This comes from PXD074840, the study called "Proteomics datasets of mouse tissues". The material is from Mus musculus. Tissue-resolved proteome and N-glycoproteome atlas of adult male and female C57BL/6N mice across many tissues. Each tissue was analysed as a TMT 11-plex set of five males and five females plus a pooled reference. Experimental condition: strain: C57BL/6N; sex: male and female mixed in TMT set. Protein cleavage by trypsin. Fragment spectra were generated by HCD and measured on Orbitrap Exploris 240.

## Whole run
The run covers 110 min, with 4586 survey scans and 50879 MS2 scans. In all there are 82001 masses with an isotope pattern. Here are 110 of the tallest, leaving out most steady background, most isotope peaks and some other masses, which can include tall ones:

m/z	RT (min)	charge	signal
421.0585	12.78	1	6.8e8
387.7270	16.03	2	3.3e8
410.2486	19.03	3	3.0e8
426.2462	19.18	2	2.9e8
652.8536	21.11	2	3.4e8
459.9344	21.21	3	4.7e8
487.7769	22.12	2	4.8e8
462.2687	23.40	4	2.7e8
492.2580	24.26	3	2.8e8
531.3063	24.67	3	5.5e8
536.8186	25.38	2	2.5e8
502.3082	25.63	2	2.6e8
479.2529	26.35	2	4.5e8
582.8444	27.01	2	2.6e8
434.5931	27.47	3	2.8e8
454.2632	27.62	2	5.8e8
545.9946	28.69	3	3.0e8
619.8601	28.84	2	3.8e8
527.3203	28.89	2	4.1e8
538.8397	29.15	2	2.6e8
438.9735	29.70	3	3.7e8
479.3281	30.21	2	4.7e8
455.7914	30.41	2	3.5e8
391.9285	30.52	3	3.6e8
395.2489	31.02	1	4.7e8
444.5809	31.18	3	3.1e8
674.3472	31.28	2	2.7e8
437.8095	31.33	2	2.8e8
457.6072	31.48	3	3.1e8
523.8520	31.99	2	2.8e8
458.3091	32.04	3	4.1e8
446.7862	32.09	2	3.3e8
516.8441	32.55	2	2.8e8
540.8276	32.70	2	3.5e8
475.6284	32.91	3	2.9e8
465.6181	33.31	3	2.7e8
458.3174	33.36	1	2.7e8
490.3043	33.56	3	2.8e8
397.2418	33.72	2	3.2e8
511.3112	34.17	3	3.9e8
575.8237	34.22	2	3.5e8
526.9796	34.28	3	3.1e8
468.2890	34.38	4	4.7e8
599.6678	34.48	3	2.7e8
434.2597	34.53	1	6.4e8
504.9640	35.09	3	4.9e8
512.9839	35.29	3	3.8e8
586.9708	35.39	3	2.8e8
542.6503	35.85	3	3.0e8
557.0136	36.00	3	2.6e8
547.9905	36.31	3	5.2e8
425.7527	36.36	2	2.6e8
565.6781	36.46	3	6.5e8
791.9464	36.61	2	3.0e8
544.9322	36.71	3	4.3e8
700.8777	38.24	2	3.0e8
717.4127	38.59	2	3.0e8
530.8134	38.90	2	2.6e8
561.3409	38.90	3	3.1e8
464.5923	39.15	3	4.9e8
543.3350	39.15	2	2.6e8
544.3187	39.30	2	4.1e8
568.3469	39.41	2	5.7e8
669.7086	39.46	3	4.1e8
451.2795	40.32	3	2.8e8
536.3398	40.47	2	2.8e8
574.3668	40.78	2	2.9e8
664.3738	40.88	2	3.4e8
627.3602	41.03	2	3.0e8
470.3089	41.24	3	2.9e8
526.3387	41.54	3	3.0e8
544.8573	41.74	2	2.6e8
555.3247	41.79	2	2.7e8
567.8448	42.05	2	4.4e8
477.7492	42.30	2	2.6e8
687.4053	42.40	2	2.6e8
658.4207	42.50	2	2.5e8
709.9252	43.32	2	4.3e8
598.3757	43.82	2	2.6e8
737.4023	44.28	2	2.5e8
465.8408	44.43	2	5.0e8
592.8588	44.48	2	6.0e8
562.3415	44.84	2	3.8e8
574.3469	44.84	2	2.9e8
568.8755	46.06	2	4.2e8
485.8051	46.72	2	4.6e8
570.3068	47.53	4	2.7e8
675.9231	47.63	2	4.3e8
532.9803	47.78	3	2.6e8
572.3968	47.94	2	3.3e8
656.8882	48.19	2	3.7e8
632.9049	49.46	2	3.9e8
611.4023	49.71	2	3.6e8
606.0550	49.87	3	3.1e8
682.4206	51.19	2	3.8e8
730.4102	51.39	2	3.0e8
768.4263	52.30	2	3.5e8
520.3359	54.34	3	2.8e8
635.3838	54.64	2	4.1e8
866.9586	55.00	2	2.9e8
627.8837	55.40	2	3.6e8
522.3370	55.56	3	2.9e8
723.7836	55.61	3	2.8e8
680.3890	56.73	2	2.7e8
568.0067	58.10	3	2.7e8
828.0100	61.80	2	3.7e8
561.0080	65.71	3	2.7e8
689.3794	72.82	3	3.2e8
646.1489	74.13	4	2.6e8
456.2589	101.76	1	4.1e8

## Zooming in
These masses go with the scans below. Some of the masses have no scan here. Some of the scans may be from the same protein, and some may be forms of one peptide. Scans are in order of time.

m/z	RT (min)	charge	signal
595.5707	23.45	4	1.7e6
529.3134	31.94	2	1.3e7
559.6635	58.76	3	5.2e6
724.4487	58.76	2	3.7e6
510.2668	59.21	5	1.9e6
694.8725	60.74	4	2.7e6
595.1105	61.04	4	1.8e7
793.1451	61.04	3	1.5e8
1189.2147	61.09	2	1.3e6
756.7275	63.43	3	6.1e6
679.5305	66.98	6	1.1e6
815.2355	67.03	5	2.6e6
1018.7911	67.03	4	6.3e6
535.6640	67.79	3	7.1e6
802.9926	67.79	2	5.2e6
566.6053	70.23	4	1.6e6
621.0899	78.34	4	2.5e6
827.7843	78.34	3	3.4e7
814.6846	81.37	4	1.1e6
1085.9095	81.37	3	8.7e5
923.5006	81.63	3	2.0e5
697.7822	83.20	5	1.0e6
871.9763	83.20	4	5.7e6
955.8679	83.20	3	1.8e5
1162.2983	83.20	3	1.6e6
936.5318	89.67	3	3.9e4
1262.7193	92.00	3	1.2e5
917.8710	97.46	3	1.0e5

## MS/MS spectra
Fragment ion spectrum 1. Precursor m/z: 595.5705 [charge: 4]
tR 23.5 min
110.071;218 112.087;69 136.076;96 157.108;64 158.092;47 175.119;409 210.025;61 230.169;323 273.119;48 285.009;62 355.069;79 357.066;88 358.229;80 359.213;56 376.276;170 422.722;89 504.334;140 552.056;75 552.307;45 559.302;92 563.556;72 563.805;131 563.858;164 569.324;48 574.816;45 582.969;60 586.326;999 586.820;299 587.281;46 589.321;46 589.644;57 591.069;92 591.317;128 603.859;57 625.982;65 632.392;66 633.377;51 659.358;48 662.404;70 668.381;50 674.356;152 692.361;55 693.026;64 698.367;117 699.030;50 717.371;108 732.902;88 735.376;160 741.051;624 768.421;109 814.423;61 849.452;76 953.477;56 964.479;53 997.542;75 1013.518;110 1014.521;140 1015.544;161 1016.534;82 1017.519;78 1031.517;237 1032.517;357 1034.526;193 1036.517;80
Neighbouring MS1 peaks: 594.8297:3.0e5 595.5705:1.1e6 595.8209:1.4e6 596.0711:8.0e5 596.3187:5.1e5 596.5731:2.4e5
Rank 1: not identified

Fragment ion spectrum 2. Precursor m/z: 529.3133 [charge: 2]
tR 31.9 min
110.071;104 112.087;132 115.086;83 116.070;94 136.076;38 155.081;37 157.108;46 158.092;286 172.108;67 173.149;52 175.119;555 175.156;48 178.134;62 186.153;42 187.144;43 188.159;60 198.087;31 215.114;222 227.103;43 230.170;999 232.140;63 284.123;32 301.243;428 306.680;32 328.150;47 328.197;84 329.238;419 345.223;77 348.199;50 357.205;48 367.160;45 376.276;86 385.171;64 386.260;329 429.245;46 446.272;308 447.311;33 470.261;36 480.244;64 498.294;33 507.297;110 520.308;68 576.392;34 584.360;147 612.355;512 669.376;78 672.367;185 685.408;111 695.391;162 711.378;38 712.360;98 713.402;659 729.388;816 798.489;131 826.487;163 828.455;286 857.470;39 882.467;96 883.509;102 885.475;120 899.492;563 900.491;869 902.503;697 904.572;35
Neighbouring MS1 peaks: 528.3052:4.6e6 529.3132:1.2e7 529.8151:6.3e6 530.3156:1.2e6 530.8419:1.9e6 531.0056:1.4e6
Rank 1: [TMT6plex]-VGPETLGR [0.99]
Peak assignments:
* 175.119 = y1
* 232.140 = y2
* 345.223 = y3
* 446.272 = y4
* 672.367 = y6
* 729.388 = y7
* 329.238 = b1
* 386.260 = b2
* 612.355 = b4
* 713.402 = b5
* 826.487 = b6
* 883.509 = b7
* 157.108 = y1-H2O
* 158.092 = y1-NH3
* 215.114 = y2-NH3
* 328.197 = y3-NH3
* 429.245 = y4-NH3
* 711.378 = y7-H2O
* 712.360 = y7-NH3
* 695.391 = b5-H2O
* 301.243 = a1
* 584.360 = a4
* 685.408 = a5
* 798.489 = a6
* 520.308 = prec-H2O++
* 155.081 = internal GP
* 227.103 = internal PE
* 284.123 = internal GPE
* 328.150 = internal PET
* 385.171 = internal GPET
* 112.087 = imm(R-NH3)
* 230.170 = intact tag

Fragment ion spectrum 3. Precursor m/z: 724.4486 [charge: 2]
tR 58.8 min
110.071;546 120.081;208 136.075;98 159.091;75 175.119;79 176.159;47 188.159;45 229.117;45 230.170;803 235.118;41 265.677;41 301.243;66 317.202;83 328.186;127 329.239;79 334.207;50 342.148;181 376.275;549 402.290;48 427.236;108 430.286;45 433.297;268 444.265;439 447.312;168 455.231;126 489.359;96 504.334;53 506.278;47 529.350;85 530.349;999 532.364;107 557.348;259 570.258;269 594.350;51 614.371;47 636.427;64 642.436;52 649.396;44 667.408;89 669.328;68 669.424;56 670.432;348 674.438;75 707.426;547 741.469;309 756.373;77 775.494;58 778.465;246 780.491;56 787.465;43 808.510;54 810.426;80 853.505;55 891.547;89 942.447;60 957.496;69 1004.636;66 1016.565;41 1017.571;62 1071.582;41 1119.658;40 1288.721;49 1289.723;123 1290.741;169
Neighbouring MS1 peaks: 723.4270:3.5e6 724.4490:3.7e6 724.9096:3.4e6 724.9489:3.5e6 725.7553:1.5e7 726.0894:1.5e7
Rank 1: [TMT6plex]-VDLLAPYAK[TMT6plex] [0.99]
Peak assignments:
* 376.275 = y1
* 447.312 = y2
* 707.426 = y4
* 778.465 = y5
* 891.547 = y6
* 1004.636 = y7
* 1119.658 = y8
* 329.239 = b1
* 444.265 = b2
* 557.348 = b3
* 670.432 = b4
* 741.469 = b5
* 430.286 = y2-NH3
* 301.243 = a1
* 529.350 = a3
* 642.436 = a4
* 136.075 = imm(Y)
* 230.170 = intact tag

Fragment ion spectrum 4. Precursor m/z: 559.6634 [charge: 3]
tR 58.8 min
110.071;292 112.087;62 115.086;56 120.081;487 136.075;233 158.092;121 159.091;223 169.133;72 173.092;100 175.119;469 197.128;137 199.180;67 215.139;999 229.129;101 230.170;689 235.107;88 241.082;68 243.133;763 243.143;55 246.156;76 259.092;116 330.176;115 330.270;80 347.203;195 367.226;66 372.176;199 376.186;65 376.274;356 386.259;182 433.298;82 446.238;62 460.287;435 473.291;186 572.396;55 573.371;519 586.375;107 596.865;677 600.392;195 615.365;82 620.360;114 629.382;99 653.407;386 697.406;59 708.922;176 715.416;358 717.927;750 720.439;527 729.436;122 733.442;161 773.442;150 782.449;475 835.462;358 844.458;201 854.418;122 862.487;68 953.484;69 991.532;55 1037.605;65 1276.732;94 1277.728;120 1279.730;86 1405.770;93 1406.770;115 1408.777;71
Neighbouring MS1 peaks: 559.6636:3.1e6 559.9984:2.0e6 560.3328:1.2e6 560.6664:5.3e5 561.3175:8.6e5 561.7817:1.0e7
Rank 1: IEEIK[TMT6plex]DFLLTAR [0.99]
Peak assignments:
* 175.119 = y1
* 246.156 = y2
* 347.203 = y3
* 460.287 = y4
* 573.371 = y5
* 720.439 = y6
* 835.462 = y7
* 596.865 = y8++
* 653.407 = y9++
* 717.927 = y10++
* 782.449 = y11++
* 243.133 = b2
* 372.176 = b3
* 158.092 = y1-NH3
* 229.129 = y2-NH3
* 330.176 = y3-NH3
* 708.922 = y10-H2O++
* 773.442 = y11-H2O++
* 215.139 = a2
* 173.092 = internal TA
* 241.082 = internal EE-H2O
* 259.092 = internal EE
* 376.186 = internal DFL
* 473.291 = internal K[TMT6plex]D
* 586.375 = internal IK[TMT6plex]D
* 600.392 = internal EIK[TMT6plex]
* 620.360 = internal K[TMT6plex]DF
* 715.416 = internal EIK[TMT6plex]D
* 729.436 = internal EEIK[TMT6plex]
* 733.442 = internal IK[TMT6plex]DF
* 112.087 = imm(R-NH3)
* 120.081 = imm(F)
* 230.170 = intact tag

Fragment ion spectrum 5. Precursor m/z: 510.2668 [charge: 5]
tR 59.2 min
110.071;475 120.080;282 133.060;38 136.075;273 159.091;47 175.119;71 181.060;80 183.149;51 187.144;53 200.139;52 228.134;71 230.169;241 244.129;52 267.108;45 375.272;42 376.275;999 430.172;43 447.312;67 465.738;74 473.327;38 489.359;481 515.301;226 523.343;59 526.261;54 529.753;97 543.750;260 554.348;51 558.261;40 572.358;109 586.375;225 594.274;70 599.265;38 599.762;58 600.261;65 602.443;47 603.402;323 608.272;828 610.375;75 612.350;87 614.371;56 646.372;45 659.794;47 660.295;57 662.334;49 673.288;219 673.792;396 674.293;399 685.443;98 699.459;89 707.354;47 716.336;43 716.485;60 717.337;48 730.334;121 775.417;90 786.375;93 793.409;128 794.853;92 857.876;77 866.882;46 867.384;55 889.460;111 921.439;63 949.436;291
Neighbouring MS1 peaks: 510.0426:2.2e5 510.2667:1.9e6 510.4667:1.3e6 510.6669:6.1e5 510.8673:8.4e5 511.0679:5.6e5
Rank 1: TREGNDLYHEMIESGVINLK[TMT6plex] [0.99]
Peak assignments:
* 376.275 = y1
* 489.359 = y2
* 603.402 = y3
* 716.485 = y4
* 558.261 = b5
* 673.288 = b6
* 786.375 = b7
* 949.436 = b8
* 543.750 = b9++
* 608.272 = b10++
* 673.792 = b11++
* 730.334 = b12++
* 794.853 = b13++
* 866.882 = b15++
* 586.375 = y3-NH3
* 699.459 = y4-NH3
* 599.265 = b10-H2O++
* 599.762 = b10-NH3++
* 857.876 = b15-H2O++
* 921.439 = a8
* 200.139 = internal IN-CO
* 228.134 = internal IN
* 244.129 = internal SGV
* 267.108 = internal HE
* 430.172 = internal YHE
* 110.071 = imm(H)
* 136.075 = imm(Y)
* 230.169 = intact tag
* 600.261 = b10-NH3++ isotope
* 674.293 = b11++ isotope
* 867.384 = b15++ isotope

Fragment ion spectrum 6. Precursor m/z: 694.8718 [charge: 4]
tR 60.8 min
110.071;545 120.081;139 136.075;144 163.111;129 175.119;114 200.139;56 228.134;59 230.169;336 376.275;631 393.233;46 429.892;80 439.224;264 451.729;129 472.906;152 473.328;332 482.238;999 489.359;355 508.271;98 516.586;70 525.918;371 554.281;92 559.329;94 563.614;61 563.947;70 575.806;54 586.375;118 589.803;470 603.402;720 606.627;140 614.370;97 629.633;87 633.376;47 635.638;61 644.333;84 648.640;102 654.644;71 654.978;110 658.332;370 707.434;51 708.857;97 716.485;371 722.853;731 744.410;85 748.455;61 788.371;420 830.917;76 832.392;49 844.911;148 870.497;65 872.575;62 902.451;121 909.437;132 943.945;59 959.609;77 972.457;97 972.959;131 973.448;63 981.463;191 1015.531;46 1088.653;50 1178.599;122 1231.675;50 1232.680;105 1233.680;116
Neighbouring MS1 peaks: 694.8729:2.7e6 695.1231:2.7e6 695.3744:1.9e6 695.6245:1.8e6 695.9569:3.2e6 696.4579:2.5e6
Relative to scan 5, the neutral mass is about 229.16 Da heavier. The peaks in common include scan 5's y1, y2, y3 and y4. Shifted by that mass, divided by the ion's charge: that scan's b6 to 902.451, b7 to 1015.531, b8 to 1178.599, b9++ to 658.332, b10++ to 722.853.
Rank 1: [TMT6plex]-TREGNDLYHEMIESGVINLK[TMT6plex] [0.99]
Peak assignments:
* 376.275 = y1
* 489.359 = y2
* 603.402 = y3
* 716.485 = y4
* 872.575 = y6
* 959.609 = y7
* 1088.653 = y8
* 902.451 = b6
* 451.729 = b6++
* 1015.531 = b7
* 508.271 = b7++
* 1178.599 = b8
* 589.803 = b8++
* 658.332 = b9++
* 439.224 = b9+++
* 722.853 = b10++
* 482.238 = b10+++
* 788.371 = b11++
* 525.918 = b11+++
* 844.911 = b12++
* 563.614 = b12+++
* 909.437 = b13++
* 606.627 = b13+++
* 635.638 = b14+++
* 981.463 = b15++
* 654.644 = b15+++
* 586.375 = y3-NH3
* 943.945 = b14-H2O++
* 972.457 = b15-H2O++
* 200.139 = internal IN-CO
* 228.134 = internal IN
* 110.071 = imm(H)
* 136.075 = imm(Y)
* 230.169 = intact tag
* 563.947 = b12+++ isotope
* 654.978 = b15+++ isotope
* 972.959 = b15-H2O++ isotope

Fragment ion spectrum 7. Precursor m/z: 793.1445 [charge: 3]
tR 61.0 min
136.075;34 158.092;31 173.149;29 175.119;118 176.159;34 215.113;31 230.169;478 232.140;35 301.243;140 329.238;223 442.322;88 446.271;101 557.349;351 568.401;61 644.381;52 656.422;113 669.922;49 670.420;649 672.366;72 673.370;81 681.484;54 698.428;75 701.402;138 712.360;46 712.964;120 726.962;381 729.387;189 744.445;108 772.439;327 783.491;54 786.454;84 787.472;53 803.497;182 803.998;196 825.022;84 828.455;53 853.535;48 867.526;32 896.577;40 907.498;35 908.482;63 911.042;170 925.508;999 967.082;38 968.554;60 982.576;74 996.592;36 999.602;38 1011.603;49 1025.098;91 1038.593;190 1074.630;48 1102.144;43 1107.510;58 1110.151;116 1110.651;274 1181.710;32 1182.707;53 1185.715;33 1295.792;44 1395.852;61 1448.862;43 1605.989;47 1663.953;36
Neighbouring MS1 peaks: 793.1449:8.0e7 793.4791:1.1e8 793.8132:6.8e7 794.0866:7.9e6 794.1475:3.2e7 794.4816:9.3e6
Against scan 2, the neutral mass is about 1319.80 Da heavier. Recurring here: scan 2's b1, y1, y2, y4, y6 and y7.
Rank 1: [TMT6plex]-VLDSGAPIK[TMT6plex]IPVGPETLGR [0.99]
Peak assignments:
* 175.119 = y1
* 232.140 = y2
* 446.271 = y4
* 672.366 = y6
* 729.387 = y7
* 828.455 = y8
* 925.508 = y9
* 1038.593 = y10
* 1395.852 = y11
* 698.428 = y11++
* 1605.989 = y13
* 803.497 = y13++
* 867.526 = y15++
* 911.042 = y16++
* 968.554 = y17++
* 1025.098 = y18++
* 329.238 = b1
* 442.322 = b2
* 557.349 = b3
* 644.381 = b4
* 701.402 = b5
* 772.439 = b6
* 982.576 = b8
* 670.420 = b9++
* 726.962 = b10++
* 825.022 = b12++
* 853.535 = b13++
* 158.092 = y1-NH3
* 215.113 = y2-NH3
* 712.360 = y7-NH3
* 907.498 = y9-H2O
* 908.482 = y9-NH3
* 301.243 = a1
* 744.445 = a6
* 787.472 = prec-NH3+++
* 568.401 = internal PIK[TMT6plex]
* 681.484 = internal PIK[TMT6plex]I
* 230.169 = intact tag
* 803.998 = y13++ isotope
Likely interfering peptide: [TMT6plex]-AGDTVIPLYIPQC[Carbamidomethyl]GEC[Carbamidomethyl]K[TMT6plex] (3+, m/z 793.75): b5 673.370, b6 786.454, b8 996.592, y7 1107.510

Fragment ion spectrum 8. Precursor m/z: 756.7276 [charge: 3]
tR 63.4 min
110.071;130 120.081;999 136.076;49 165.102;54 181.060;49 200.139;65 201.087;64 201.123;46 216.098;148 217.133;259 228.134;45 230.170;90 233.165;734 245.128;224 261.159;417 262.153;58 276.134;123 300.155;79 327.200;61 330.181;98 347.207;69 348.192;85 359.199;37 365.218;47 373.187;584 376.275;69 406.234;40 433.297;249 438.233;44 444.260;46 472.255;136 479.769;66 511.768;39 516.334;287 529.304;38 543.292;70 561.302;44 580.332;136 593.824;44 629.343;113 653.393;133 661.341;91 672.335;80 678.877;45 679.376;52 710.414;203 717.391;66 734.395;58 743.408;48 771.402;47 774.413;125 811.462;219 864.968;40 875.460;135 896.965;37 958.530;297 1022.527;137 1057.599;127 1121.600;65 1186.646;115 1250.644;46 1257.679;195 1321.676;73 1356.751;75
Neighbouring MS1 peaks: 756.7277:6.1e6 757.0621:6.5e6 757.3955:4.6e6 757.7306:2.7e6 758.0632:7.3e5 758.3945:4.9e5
Rank 1: FLSQPFQVAEVFTGHM[Oxidation]GK[TMT6plex] [0.99]
Peak assignments:
* 376.275 = y1
* 433.297 = y2
* 580.332 = y3
* 717.391 = y4
* 359.199 = y4++
* 774.413 = y5
* 875.460 = y6
* 438.233 = y6++
* 1022.527 = y7
* 511.768 = y7++
* 1121.600 = y8
* 561.302 = y8++
* 1250.644 = y9
* 1321.676 = y10
* 661.341 = y10++
* 896.965 = y14++
* 261.159 = b2
* 348.192 = b3
* 516.334 = y3-CH4SO
* 653.393 = y4-CH4SO
* 327.200 = y4-CH4SO++
* 710.414 = y5-CH4SO
* 811.462 = y6-CH4SO
* 406.234 = y6-CH4SO++
* 958.530 = y7-CH4SO
* 479.769 = y7-CH4SO++
* 1057.599 = y8-CH4SO
* 529.304 = y8-CH4SO++
* 1186.646 = y9-CH4SO
* 1257.679 = y10-CH4SO
* 629.343 = y10-CH4SO++
* 1356.751 = y11-CH4SO
* 864.968 = y14-CH4SO++
* 330.181 = b3-H2O
* 233.165 = a2
* 200.139 = internal QV-CO
* 201.087 = internal AE
* 201.123 = internal LS
* 216.098 = internal SQ
* 217.133 = internal PF-CO
* 228.134 = internal QV
* 245.128 = internal PF
* 276.134 = internal FQ
* 300.155 = internal VAE
* 373.187 = internal QPF
* 472.255 = internal PFQV
* 543.292 = internal PFQVA
* 672.335 = internal PFQVAE
* 110.071 = imm(H)
* 120.081 = imm(F)
* 230.170 = intact tag

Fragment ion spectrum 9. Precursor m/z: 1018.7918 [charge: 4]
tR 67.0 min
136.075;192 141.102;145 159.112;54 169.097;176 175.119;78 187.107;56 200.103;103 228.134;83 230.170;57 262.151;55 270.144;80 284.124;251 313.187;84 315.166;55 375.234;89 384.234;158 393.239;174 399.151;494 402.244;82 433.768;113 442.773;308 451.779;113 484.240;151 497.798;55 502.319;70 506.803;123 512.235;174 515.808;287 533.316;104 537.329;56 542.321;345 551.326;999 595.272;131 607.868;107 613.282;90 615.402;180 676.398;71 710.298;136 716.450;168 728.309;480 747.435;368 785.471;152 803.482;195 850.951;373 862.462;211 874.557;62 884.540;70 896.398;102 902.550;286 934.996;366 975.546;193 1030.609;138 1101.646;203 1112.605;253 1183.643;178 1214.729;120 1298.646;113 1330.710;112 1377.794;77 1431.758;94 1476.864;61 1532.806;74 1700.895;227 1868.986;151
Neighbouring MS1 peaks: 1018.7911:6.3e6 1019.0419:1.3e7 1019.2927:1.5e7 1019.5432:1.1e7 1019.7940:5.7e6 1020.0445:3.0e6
Rank 1: K[TMT6plex]GSITSVQAIYVPADDLTDPAPATTFAHLDATTVLSR [0.99]
Peak assignments:
* 175.119 = y1
* 262.151 = y2
* 375.234 = y3
* 676.398 = y6
* 747.435 = y7
* 862.462 = y8
* 975.546 = y9
* 1112.605 = y10
* 1183.643 = y11
* 1330.710 = y12
* 1431.758 = y13
* 1532.806 = y14
* 1700.895 = y16
* 850.951 = y16++
* 1868.986 = y18
* 934.996 = y18++
* 1298.646 = y25++
* 502.319 = b3
* 615.402 = b4
* 716.450 = b5
* 803.482 = b6
* 402.244 = b6++
* 902.550 = b7
* 451.779 = b7++
* 1030.609 = b8
* 515.808 = b8++
* 1101.646 = b9
* 551.326 = b9++
* 1214.729 = b10
* 607.868 = b10++
* 1377.794 = b11
* 1476.864 = b12
* 785.471 = b6-H2O
* 393.239 = b6-H2O++
* 884.540 = b7-H2O
* 442.773 = b7-H2O++
* 506.803 = b8-H2O++
* 542.321 = b9-H2O++
* 874.557 = a7
* 141.102 = internal PA-CO
* 159.112 = internal SV-CO
* 169.097 = internal PA
* 187.107 = internal SV
* 200.103 = internal QA
* 228.134 = internal VQ
* 270.144 = internal PAT
* 284.124 = internal PAD
* 313.187 = internal QAI
* 315.166 = internal SVQ
* 399.151 = internal PADD
* 512.235 = internal PADDL
* 613.282 = internal PADDLT
* 136.075 = imm(Y)
* 230.170 = intact tag

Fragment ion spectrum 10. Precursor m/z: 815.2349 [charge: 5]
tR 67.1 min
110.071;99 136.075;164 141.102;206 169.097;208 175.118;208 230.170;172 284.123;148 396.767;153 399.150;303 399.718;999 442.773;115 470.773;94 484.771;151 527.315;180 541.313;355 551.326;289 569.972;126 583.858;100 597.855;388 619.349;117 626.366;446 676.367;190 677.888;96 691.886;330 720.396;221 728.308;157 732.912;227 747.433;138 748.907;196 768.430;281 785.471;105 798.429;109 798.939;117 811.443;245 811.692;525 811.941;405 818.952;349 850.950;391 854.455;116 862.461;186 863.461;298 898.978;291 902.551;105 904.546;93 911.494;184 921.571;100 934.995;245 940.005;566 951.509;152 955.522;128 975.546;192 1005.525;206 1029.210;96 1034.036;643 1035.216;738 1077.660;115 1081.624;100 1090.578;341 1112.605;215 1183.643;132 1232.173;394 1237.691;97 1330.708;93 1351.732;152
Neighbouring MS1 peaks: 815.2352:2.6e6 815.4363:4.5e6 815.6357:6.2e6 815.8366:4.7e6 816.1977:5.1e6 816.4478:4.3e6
The same neutral mass as scan 9, in a different charge state and at about the same time. A modification may sit on another residue here, which would move the fragments between the two sites. Recurring here: that scan's y7, y8, y9, y10, y11, y12, y16++ and y18++.
Rank 1: [TMT6plex]-KGSITSVQAIYVPADDLTDPAPATTFAHLDATTVLSR [0.90]
Peak assignments:
* 175.118 = y1
* 747.433 = y7
* 862.461 = y8
* 975.546 = y9
* 1112.605 = y10
* 1183.643 = y11
* 1330.708 = y12
* 850.950 = y16++
* 934.995 = y18++
* 902.551 = b7
* 551.326 = b9++
* 1034.036 = y20-H2O++
* 785.471 = b6-H2O
* 442.773 = b7-H2O++
* 284.123 = internal PAD
* 399.150 = internal PADD
* 110.071 = imm(H)
* 136.075 = imm(Y)
* 230.170 = intact tag

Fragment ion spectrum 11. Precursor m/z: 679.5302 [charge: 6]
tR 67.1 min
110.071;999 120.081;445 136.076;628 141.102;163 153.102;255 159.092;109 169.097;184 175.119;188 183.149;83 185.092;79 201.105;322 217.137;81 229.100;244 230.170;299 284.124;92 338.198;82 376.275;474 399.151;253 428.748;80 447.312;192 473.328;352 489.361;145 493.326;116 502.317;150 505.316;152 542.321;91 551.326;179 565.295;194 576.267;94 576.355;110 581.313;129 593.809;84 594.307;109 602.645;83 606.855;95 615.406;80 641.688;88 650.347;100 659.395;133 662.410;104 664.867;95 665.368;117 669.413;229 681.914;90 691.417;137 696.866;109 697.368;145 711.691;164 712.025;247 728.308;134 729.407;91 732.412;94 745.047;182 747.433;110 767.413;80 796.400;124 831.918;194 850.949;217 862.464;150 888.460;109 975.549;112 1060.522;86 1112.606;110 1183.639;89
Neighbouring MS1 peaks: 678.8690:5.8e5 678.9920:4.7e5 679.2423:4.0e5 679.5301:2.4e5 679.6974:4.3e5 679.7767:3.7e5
Same neutral mass as scan 9, at another charge and at about the same time. A modification may sit on another residue here, which would move the fragments between the two sites. The peaks in common include that scan's b9++, y1, y7, y8, y9, y10, y11 and y16++.
Rank 1: [TMT6plex]-KGSITSVQAIYVPADDLTDPAPATTFAHLDATTVLSR [0.90]
Peak assignments:
* 175.119 = y1
* 747.433 = y7
* 862.464 = y8
* 975.549 = y9
* 1112.606 = y10
* 1183.639 = y11
* 850.949 = y16++
* 502.317 = b3
* 615.406 = b4
* 551.326 = b9++
* 542.321 = b9-H2O++
* 284.124 = internal PAD
* 399.151 = internal PADD
* 110.071 = imm(H)
* 120.081 = imm(F)
* 136.076 = imm(Y)
* 230.170 = intact tag

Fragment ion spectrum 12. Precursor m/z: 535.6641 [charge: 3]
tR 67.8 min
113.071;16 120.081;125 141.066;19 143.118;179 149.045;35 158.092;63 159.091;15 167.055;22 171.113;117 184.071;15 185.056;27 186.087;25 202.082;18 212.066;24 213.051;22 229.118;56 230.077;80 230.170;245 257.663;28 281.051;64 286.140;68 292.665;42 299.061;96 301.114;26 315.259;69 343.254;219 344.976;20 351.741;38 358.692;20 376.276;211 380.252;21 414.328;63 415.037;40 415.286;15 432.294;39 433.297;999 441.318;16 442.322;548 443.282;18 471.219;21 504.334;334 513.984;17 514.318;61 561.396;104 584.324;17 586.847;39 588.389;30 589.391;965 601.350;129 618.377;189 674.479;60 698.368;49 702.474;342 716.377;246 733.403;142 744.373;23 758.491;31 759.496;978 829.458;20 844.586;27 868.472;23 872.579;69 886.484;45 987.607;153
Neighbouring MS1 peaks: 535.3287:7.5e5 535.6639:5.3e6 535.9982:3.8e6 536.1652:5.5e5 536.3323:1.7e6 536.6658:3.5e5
Rank 1: [TMT6plex]-LVFLGLDNAGK[TMT6plex] [0.99]
Peak assignments:
* 376.276 = y1
* 433.297 = y2
* 504.334 = y3
* 618.377 = y4
* 733.403 = y5
* 343.254 = b1
* 442.322 = b2
* 589.391 = b3
* 702.474 = b4
* 759.496 = b5
* 872.579 = b6
* 987.607 = b7
* 415.286 = y2-H2O
* 601.350 = y4-NH3
* 716.377 = y5-NH3
* 358.692 = y5-NH3++
* 829.458 = y6-NH3
* 886.484 = y7-NH3
* 315.259 = a1
* 414.328 = a2
* 561.396 = a3
* 674.479 = a4
* 844.586 = a6
* 143.118 = internal LG-CO
* 158.092 = internal NA-CO
* 171.113 = internal LG
* 186.087 = internal NA
* 202.082 = internal DN-CO
* 229.118 = internal LD
* 230.077 = internal DN
* 286.140 = internal GLD
* 301.114 = internal DNA
* 120.081 = imm(F)
* 230.170 = intact tag

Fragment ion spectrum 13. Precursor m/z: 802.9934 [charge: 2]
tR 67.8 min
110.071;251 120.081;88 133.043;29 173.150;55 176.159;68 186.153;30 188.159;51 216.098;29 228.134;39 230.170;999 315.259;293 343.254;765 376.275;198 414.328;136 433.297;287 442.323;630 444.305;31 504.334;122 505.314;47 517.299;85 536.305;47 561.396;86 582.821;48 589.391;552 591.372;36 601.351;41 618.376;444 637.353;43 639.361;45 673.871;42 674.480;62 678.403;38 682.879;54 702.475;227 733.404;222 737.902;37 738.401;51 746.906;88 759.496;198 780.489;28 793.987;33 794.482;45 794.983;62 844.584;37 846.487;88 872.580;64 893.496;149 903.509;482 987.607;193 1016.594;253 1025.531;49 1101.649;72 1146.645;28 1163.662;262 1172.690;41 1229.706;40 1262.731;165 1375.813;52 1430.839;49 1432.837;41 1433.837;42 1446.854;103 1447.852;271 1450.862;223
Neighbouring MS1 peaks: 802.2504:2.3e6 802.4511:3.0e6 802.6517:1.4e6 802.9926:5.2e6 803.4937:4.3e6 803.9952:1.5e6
Same neutral mass as scan 12, in a different charge state and at about the same time. The peaks in common include that scan's b5, b6, b7, y1, y2, y3, y4 and y5.
Rank 1: [TMT6plex]-LVFLGLDNAGK[TMT6plex] [0.99]
Peak assignments:
* 376.275 = y1
* 433.297 = y2
* 504.334 = y3
* 618.376 = y4
* 733.404 = y5
* 846.487 = y6
* 903.509 = y7
* 1016.594 = y8
* 1163.662 = y9
* 1262.731 = y10
* 343.254 = b1
* 442.323 = b2
* 589.391 = b3
* 702.475 = b4
* 759.496 = b5
* 872.580 = b6
* 987.607 = b7
* 1101.649 = b8
* 1172.690 = b9
* 1229.706 = b10
* 601.351 = y4-NH3
* 1146.645 = y9-NH3
* 315.259 = a1
* 414.328 = a2
* 561.396 = a3
* 674.480 = a4
* 844.584 = a6
* 793.987 = prec-H2O++
* 794.482 = prec-NH3++
* 120.081 = imm(F)
* 230.170 = intact tag
* 794.983 = prec-NH3++ isotope

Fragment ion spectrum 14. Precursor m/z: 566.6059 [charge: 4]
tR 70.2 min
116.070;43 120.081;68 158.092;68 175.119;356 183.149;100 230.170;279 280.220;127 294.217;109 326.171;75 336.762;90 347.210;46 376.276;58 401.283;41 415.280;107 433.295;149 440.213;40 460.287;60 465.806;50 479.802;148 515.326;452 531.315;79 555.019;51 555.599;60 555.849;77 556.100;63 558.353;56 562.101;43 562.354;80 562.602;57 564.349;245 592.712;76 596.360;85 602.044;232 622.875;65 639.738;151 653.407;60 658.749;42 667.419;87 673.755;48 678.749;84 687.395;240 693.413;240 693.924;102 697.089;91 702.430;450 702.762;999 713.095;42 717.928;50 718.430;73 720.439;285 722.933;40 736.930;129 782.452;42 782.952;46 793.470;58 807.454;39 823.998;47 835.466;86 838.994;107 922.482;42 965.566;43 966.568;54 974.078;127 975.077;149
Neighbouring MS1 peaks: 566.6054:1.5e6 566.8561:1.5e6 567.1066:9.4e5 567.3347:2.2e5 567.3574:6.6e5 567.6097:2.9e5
Relative to scan 4, this peptide measures about 586.43 Da heavier. Shared peaks include that scan's y1, y4, y6, y7, y9++, y10++ and y11++.
Rank 1: [TMT6plex]-K[TMT6plex]IEEIK[TMT6plex]DFLLTAR [0.99]
Peak assignments:
* 175.119 = y1
* 460.287 = y4
* 720.439 = y6
* 835.466 = y7
* 653.407 = y9++
* 717.928 = y10++
* 782.452 = y11++
* 838.994 = y12++
* 294.217 = b1++
* 415.280 = b3++
* 479.802 = b4++
* 515.326 = b7+++
* 564.349 = b8+++
* 602.044 = b9+++
* 639.738 = b10+++
* 158.092 = y1-NH3
* 702.430 = y6-H2O
* 562.101 = prec-H2O++++
* 562.354 = prec-NH3++++
* 120.081 = imm(F)
* 230.170 = intact tag
* 562.602 = prec-NH3++++ isotope
* 718.430 = y10++ isotope
* 782.952 = y11++ isotope

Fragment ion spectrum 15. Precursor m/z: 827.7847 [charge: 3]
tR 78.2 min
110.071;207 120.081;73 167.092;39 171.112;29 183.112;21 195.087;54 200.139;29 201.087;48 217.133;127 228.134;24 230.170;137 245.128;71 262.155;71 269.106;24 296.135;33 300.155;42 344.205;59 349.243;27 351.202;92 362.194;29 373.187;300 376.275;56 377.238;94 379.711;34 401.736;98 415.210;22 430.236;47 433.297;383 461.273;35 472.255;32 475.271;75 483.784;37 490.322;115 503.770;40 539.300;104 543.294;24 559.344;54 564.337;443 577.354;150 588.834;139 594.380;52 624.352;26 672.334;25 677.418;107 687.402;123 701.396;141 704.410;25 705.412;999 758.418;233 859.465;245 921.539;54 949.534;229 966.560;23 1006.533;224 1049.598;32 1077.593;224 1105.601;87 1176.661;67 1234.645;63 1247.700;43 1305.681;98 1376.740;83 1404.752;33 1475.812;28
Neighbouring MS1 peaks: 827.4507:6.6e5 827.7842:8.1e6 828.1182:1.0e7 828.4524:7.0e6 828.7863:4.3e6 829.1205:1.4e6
Rank 1: [TMT6plex]-FLSQPFQVAEVFTGHMGK[TMT6plex] [0.99]
Peak assignments:
* 376.275 = y1
* 433.297 = y2
* 564.337 = y3
* 701.396 = y4
* 351.202 = y4++
* 758.418 = y5
* 379.711 = y5++
* 859.465 = y6
* 430.236 = y6++
* 1006.533 = y7
* 503.770 = y7++
* 1105.601 = y8
* 1234.645 = y9
* 1305.681 = y10
* 1404.752 = y11
* 377.238 = b1
* 490.322 = b2
* 577.354 = b3
* 705.412 = b4
* 949.534 = b6
* 1077.593 = b7
* 1176.661 = b8
* 1247.700 = b9
* 1376.740 = b10
* 1475.812 = b11
* 559.344 = b3-H2O
* 687.402 = b4-H2O
* 349.243 = a1
* 677.418 = a4
* 921.539 = a6
* 1049.598 = a7
* 167.092 = internal GH-CO
* 171.112 = internal VA
* 195.087 = internal GH
* 200.139 = internal QV-CO
* 201.087 = internal AE
* 217.133 = internal PF-CO
* 228.134 = internal QV
* 245.128 = internal PF
* 269.106 = internal HM
* 296.135 = internal TGH
* 300.155 = internal VAE
* 373.187 = internal QPF
* 472.255 = internal PFQV
* 543.294 = internal PFQVA
* 672.334 = internal PFQVAE
* 110.071 = imm(H)
* 120.081 = imm(F)
* 230.170 = intact tag

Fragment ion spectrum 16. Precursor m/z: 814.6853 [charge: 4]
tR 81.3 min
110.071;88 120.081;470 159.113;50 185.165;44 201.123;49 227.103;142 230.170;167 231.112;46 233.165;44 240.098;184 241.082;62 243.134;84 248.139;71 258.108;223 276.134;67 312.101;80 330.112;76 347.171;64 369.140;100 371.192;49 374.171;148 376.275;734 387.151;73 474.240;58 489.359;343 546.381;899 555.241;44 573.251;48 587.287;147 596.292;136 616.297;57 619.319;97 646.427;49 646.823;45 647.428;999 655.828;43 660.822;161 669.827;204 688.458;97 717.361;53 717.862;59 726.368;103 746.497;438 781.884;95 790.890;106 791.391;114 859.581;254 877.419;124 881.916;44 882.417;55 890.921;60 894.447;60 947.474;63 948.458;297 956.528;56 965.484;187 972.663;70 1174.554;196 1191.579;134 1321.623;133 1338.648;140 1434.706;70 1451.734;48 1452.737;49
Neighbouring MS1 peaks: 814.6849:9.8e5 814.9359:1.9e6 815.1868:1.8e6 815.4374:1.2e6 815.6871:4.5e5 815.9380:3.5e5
Rank 1: QFAPIHAEAPEFIEMSVEQEILVTGIK[TMT6plex] [0.99]
Peak assignments:
* 376.275 = y1
* 489.359 = y2
* 546.381 = y3
* 647.428 = y4
* 746.497 = y5
* 859.581 = y6
* 972.663 = y7
* 276.134 = b2
* 347.171 = b3
* 894.447 = b8
* 965.484 = b9
* 1191.579 = b11
* 596.292 = b11++
* 1338.648 = b12
* 669.827 = b12++
* 1451.734 = b13
* 726.368 = b13++
* 790.890 = b14++
* 877.419 = b8-NH3
* 947.474 = b9-H2O
* 948.458 = b9-NH3
* 474.240 = b9-H2O++
* 1174.554 = b11-NH3
* 587.287 = b11-H2O++
* 1321.623 = b12-NH3
* 660.822 = b12-H2O++
* 1434.706 = b13-NH3
* 717.361 = b13-H2O++
* 717.862 = b13-NH3++
* 781.884 = b14-H2O++
* 890.921 = b16-H2O++
* 248.139 = a2
* 201.123 = internal VT
* 227.103 = internal PE
* 240.098 = internal EQ-H2O
* 243.134 = internal IE
* 258.108 = internal EQ
* 369.140 = internal EQE-H2O
* 371.192 = internal QEI
* 374.171 = internal PEF
* 387.151 = internal EQE
* 616.297 = internal PEFIE
* 619.319 = internal PIHAEA
* 110.071 = imm(H)
* 120.081 = imm(F)
* 230.170 = intact tag
* 791.391 = b14++ isotope
* 1452.737 = b13 isotope

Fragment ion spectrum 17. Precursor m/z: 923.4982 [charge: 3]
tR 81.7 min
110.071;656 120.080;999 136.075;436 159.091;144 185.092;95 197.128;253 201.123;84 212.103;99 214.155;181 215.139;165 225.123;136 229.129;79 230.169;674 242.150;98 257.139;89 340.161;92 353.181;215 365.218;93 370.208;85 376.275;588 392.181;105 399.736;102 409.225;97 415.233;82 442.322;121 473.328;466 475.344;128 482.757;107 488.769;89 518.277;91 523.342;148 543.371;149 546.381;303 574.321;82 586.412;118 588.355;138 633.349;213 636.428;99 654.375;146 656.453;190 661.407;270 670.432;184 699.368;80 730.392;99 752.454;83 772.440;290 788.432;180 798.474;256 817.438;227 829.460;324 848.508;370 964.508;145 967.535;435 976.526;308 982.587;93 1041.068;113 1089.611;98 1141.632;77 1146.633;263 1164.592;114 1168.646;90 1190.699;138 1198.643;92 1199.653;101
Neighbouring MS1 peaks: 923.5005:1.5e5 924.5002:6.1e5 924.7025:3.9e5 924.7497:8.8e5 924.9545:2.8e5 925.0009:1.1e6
Rank 1: [TMT6plex]-GLGESGVFLGC[Carbamidomethyl]SVFFAIHDAVK[TMT6plex] [0.99]
Peak assignments:
* 376.275 = y1
* 475.344 = y2
* 546.381 = y3
* 661.407 = y4
* 399.736 = y5++
* 982.587 = y7
* 730.392 = b6
* 829.460 = b7
* 976.526 = b8
* 1089.611 = b9
* 1146.633 = b10
* 110.071 = imm(H)
* 120.080 = imm(F)
* 230.169 = intact tag
Likely interfering peptide: [TMT6plex]-NPVNYFAEVEQM[Oxidation]AFDPSNMPPGIEPSPDK[TMT6plex] (4+, m/z 924.45): y3 588.355, b4 654.375, y5 772.440, b5 817.438, b6 964.508, b8 1164.592, y9 1168.646

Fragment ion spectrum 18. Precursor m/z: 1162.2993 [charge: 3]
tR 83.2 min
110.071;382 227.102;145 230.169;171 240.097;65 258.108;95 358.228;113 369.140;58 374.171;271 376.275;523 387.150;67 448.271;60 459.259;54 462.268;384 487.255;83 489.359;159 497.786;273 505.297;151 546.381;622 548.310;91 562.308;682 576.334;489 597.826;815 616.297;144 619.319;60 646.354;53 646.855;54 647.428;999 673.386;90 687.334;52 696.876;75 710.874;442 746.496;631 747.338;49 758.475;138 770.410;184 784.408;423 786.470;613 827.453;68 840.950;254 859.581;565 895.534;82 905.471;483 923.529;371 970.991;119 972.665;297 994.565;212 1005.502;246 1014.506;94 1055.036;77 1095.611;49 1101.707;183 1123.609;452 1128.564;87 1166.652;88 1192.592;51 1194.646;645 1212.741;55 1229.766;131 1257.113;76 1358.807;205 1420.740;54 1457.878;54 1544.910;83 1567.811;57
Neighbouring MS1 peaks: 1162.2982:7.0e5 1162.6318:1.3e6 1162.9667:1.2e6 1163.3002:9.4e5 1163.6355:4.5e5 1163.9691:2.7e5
Against scan 16, this peptide measures about 229.16 Da heavier. Recurring here: scan 16's y1, y2, y3, y4, y5, y6 and y7. Shifted by that mass: scan 16's b2 to 505.297, b3 to 576.334, b8 to 1123.609, b9 to 1194.646, b11 to 1420.740.
Rank 1: [TMT6plex]-QFAPIHAEAPEFIEMSVEQEILVTGIK[TMT6plex] [0.99]
Peak assignments:
* 376.275 = y1
* 489.359 = y2
* 546.381 = y3
* 647.428 = y4
* 746.496 = y5
* 859.581 = y6
* 972.665 = y7
* 1101.707 = y8
* 1229.766 = y9
* 1358.807 = y10
* 1457.878 = y11
* 1544.910 = y12
* 358.228 = b1
* 505.297 = b2
* 576.334 = b3
* 673.386 = b4
* 786.470 = b5
* 923.529 = b6
* 462.268 = b6++
* 994.565 = b7
* 497.786 = b7++
* 1123.609 = b8
* 562.308 = b8++
* 1194.646 = b9
* 597.826 = b9++
* 646.354 = b10++
* 1420.740 = b11
* 710.874 = b11++
* 1567.811 = b12
* 784.408 = b12++
* 840.950 = b13++
* 905.471 = b14++
* 970.991 = b15++
* 1014.506 = b16++
* 1128.564 = b18++
* 1192.592 = b19++
* 1257.113 = b20++
* 1212.741 = y9-NH3
* 1005.502 = b16-H2O++
* 1055.036 = b17-H2O++
* 758.475 = a5
* 895.534 = a6
* 1095.611 = a8
* 1166.652 = a9
* 227.102 = internal PE
* 240.097 = internal EQ-H2O
* 258.108 = internal EQ
* 369.140 = internal EQE-H2O
* 374.171 = internal PEF
* 387.150 = internal EQE
* 487.255 = internal PEFI
* 616.297 = internal PEFIE
* 619.319 = internal PIHAEA
* 747.338 = internal PEFIEM
* 110.071 = imm(H)
* 230.169 = intact tag
* 646.855 = b10++ isotope

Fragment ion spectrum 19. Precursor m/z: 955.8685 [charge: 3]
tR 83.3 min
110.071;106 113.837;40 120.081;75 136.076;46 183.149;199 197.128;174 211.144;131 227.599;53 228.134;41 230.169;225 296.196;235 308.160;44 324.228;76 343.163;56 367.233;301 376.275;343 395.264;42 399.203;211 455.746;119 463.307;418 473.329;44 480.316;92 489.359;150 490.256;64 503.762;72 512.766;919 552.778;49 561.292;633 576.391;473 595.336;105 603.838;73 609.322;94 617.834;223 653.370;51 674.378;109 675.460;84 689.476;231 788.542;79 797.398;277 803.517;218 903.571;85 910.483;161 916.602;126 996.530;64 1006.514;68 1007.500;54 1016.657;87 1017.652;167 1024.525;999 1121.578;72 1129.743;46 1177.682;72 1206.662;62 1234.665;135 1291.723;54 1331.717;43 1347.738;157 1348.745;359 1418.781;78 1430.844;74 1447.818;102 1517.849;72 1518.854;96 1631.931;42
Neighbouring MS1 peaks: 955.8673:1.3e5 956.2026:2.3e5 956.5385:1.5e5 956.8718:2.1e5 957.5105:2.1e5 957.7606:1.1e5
Rank 1: [TMT6plex]-HLDSDLNPLLAVGNC[Carbamidomethyl]TLNLLSK[TMT6plex] [0.99]
Peak assignments:
* 376.275 = y1
* 463.307 = y2
* 576.391 = y3
* 689.476 = y4
* 803.517 = y5
* 916.602 = y6
* 1017.652 = y7
* 1177.682 = y8
* 1291.723 = y9
* 1348.745 = y10
* 1447.818 = y11
* 1518.854 = y12
* 1631.931 = y13
* 367.233 = b1
* 480.316 = b2
* 595.336 = b3
* 797.398 = b5
* 399.203 = b5++
* 910.483 = b6
* 455.746 = b6++
* 1024.525 = b7
* 512.766 = b7++
* 1121.578 = b8
* 561.292 = b8++
* 1234.665 = b9
* 617.834 = b9++
* 1347.738 = b10
* 674.378 = b10++
* 1418.781 = b11
* 1517.849 = b12
* 1331.717 = y10-NH3
* 1006.514 = b7-H2O
* 1007.500 = b7-NH3
* 503.762 = b7-H2O++
* 552.778 = b8-NH3++
* 609.322 = b9-NH3++
* 996.530 = a7
* 1206.662 = a9
* 183.149 = internal PL-CO
* 211.144 = internal PL
* 228.134 = internal LN
* 324.228 = internal PLL
* 343.163 = internal DLN
* 395.264 = internal PLLA
* 110.071 = imm(H)
* 230.169 = intact tag

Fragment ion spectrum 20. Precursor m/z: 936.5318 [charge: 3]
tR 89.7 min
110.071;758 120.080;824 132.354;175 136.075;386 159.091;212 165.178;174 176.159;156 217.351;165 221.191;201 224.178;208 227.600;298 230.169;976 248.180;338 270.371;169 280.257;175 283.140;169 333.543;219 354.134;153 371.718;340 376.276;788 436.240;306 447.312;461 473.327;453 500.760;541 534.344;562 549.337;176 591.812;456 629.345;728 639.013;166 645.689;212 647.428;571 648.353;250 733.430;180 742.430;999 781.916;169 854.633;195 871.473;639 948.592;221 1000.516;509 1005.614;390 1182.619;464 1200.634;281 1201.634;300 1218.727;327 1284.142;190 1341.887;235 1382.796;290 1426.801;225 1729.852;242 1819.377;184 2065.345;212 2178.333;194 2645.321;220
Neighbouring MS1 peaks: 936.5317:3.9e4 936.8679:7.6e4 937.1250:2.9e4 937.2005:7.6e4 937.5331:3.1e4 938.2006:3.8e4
Rank 1: [TMT6plex]-EGGGVIEELSILYGGVGSTIISAK[TMT6plex] [0.99]
Peak assignments:
* 376.276 = y1
* 447.312 = y2
* 534.344 = y3
* 647.428 = y4
* 948.592 = y7
* 1005.614 = y8
* 1218.727 = y11
* 629.345 = b5
* 742.430 = b6
* 871.473 = b7
* 1000.516 = b8
* 1200.634 = b10
* 1426.801 = b12
* 1182.619 = b10-H2O
* 136.075 = imm(Y)
* 230.169 = intact tag
* 1201.634 = b10 isotope

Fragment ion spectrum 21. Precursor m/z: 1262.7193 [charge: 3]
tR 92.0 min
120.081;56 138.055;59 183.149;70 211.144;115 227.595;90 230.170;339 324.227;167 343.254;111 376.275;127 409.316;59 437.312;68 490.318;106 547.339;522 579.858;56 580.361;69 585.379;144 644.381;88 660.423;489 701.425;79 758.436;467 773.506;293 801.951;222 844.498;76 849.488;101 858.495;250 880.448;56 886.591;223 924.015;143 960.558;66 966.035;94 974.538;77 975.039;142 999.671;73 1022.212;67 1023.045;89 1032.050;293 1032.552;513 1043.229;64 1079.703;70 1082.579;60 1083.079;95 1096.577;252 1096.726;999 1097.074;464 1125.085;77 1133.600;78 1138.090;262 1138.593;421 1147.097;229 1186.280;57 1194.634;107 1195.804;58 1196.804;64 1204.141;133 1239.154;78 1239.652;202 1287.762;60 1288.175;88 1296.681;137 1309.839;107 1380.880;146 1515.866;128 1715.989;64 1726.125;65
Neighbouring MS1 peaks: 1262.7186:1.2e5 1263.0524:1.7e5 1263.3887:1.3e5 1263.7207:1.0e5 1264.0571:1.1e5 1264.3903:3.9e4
Rank 1: [TMT6plex]-LLESK[TMT6plex]EELDSLMTDETIANVPILILGNK[TMT6plex] [0.99]
Peak assignments:
* 376.275 = y1
* 490.318 = y2
* 547.339 = y3
* 660.423 = y4
* 773.506 = y5
* 886.591 = y6
* 999.671 = y7
* 1096.726 = y8
* 1195.804 = y9
* 1309.839 = y10
* 1380.880 = y11
* 343.254 = b1
* 585.379 = b3
* 579.858 = b6++
* 1287.762 = b7
* 644.381 = b7++
* 1515.866 = b9
* 758.436 = b9++
* 801.951 = b10++
* 1715.989 = b11
* 858.495 = b11++
* 924.015 = b12++
* 974.538 = b13++
* 1032.050 = b14++
* 1096.577 = b15++
* 1147.097 = b16++
* 1239.154 = b18++
* 1079.703 = y8-NH3
* 849.488 = b11-H2O++
* 1023.045 = b14-H2O++
* 1138.090 = b16-H2O++
* 1138.593 = b16-NH3++
* 1194.634 = b17-H2O++
* 183.149 = internal PI-CO
* 211.144 = internal PI
* 324.227 = internal PIL
* 437.312 = internal PILI
* 230.170 = intact tag
* 580.361 = b6++ isotope
* 975.039 = b13++ isotope
* 1032.552 = b14++ isotope
* 1097.074 = b15++ isotope
* 1196.804 = y9 isotope
* 1239.652 = b18++ isotope

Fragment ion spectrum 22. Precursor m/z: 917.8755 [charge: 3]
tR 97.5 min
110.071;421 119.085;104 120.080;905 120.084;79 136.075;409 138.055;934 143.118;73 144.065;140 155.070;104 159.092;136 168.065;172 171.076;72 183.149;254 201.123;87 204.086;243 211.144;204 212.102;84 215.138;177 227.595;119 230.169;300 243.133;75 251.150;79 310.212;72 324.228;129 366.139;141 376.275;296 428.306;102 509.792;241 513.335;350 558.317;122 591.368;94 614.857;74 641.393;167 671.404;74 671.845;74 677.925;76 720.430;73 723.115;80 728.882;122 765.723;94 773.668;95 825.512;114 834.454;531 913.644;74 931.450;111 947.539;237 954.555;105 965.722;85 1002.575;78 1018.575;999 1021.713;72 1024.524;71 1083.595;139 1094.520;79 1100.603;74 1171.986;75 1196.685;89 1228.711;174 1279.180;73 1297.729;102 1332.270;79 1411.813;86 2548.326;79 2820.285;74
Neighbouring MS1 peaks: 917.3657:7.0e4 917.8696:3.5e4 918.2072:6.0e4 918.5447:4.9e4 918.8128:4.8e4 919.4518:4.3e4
Rank 1: [TMT6plex]-VVYQDLAPLILTIEEAIQHK[TMT6plex] [0.99]
Peak assignments:
* 376.275 = y1
* 513.335 = y2
* 641.393 = y3
* 825.512 = y5
* 954.555 = y6
* 1083.595 = y7
* 1196.685 = y8
* 1297.729 = y9
* 428.306 = b2
* 591.368 = b3
* 834.454 = b5
* 947.539 = b6
* 1018.575 = b7
* 1228.711 = b9
* 324.228 = internal PLI
* 110.071 = imm(H)
* 136.075 = imm(Y)
* 230.169 = intact tag

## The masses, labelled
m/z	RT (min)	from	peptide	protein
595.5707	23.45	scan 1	unknown	-
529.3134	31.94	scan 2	[TMT6plex]-VGPETLGR	Atp5f1b
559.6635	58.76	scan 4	IEEIK[TMT6plex]DFLLTAR	Rpl38
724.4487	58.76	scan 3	[TMT6plex]-VDLLAPYAK[TMT6plex]	Atp5f1b
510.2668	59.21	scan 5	TREGNDLYHEMIESGVINLK[TMT6plex]	Atp5f1b
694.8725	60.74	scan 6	[TMT6plex]-TREGNDLYHEMIESGVINLK[TMT6plex]	Atp5f1b
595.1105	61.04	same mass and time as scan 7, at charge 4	[TMT6plex]-VLDSGAPIK[TMT6plex]IPVGPETLGR	Atp5f1b
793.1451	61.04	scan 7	[TMT6plex]-VLDSGAPIK[TMT6plex]IPVGPETLGR	Atp5f1b
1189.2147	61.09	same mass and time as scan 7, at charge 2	[TMT6plex]-VLDSGAPIK[TMT6plex]IPVGPETLGR	Atp5f1b
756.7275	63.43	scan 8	FLSQPFQVAEVFTGHM[Oxidation]GK[TMT6plex]	Atp5f1b
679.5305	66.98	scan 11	[TMT6plex]-KGSITSVQAIYVPADDLTDPAPATTFAHLDATTVLSR	Atp5f1b
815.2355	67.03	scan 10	[TMT6plex]-KGSITSVQAIYVPADDLTDPAPATTFAHLDATTVLSR	Atp5f1b
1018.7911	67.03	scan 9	K[TMT6plex]GSITSVQAIYVPADDLTDPAPATTFAHLDATTVLSR	Atp5f1b
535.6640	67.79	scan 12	[TMT6plex]-LVFLGLDNAGK[TMT6plex]	Sar1b (or a close relative)
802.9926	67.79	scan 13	[TMT6plex]-LVFLGLDNAGK[TMT6plex]	Sar1b (or a close relative)
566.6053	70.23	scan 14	[TMT6plex]-K[TMT6plex]IEEIK[TMT6plex]DFLLTAR	Rpl38
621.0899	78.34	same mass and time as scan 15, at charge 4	[TMT6plex]-FLSQPFQVAEVFTGHMGK[TMT6plex]	Atp5f1b
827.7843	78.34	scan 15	[TMT6plex]-FLSQPFQVAEVFTGHMGK[TMT6plex]	Atp5f1b
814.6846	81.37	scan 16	QFAPIHAEAPEFIEMSVEQEILVTGIK[TMT6plex]	Atp5f1b
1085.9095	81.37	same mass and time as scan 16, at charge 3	QFAPIHAEAPEFIEMSVEQEILVTGIK[TMT6plex]	Atp5f1b
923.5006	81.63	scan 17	[TMT6plex]-GLGESGVFLGC[Carbamidomethyl]SVFFAIHDAVK[TMT6plex]	Aox1
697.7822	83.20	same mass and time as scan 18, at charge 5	[TMT6plex]-QFAPIHAEAPEFIEMSVEQEILVTGIK[TMT6plex]	Atp5f1b
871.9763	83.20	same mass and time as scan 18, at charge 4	[TMT6plex]-QFAPIHAEAPEFIEMSVEQEILVTGIK[TMT6plex]	Atp5f1b
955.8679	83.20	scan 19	[TMT6plex]-HLDSDLNPLLAVGNC[Carbamidomethyl]TLNLLSK[TMT6plex]	Aox1
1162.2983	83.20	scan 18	[TMT6plex]-QFAPIHAEAPEFIEMSVEQEILVTGIK[TMT6plex]	Atp5f1b
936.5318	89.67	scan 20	[TMT6plex]-EGGGVIEELSILYGGVGSTIISAK[TMT6plex]	Aox1
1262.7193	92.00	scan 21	[TMT6plex]-LLESK[TMT6plex]EELDSLMTDETIANVPILILGNK[TMT6plex]	Sar1b
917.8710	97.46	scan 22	[TMT6plex]-VVYQDLAPLILTIEEAIQHK[TMT6plex]	Aox1

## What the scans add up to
- Scans 2, 3, 5, 6, 7, 8, 9, 10, 11, 15, 16 and 18: 7 peptides of ATP synthase F(1) complex catalytic subunit beta, mitochondrial (Atp5f1b, P56480). These scans cover residues 125-143, 162-188, 190-198, 240-259, 351-387 and 463-480 of its 529 residues.
- Scans 4 and 14: 2 peptides of Large ribosomal subunit protein eL38 (Rpl38, Q9JJI8). These scans cover residues 4-16 of its 70 residues.
- Scans 12, 13 and 21: 2 peptides of Small COPII coat GTPase SAR1B (Sar1b, Q9CQC9). These scans cover residues 28-38 and 108-135 of its 198 residues. 1 of the peptides could also come from a close relative.
- Scans 17, 19, 20 and 22: 4 peptides of Aldehyde oxidase 1 (Aox1, O54754). These scans cover residues 362-383, 450-473, 690-709 and 1262-1283 of its 1333 residues.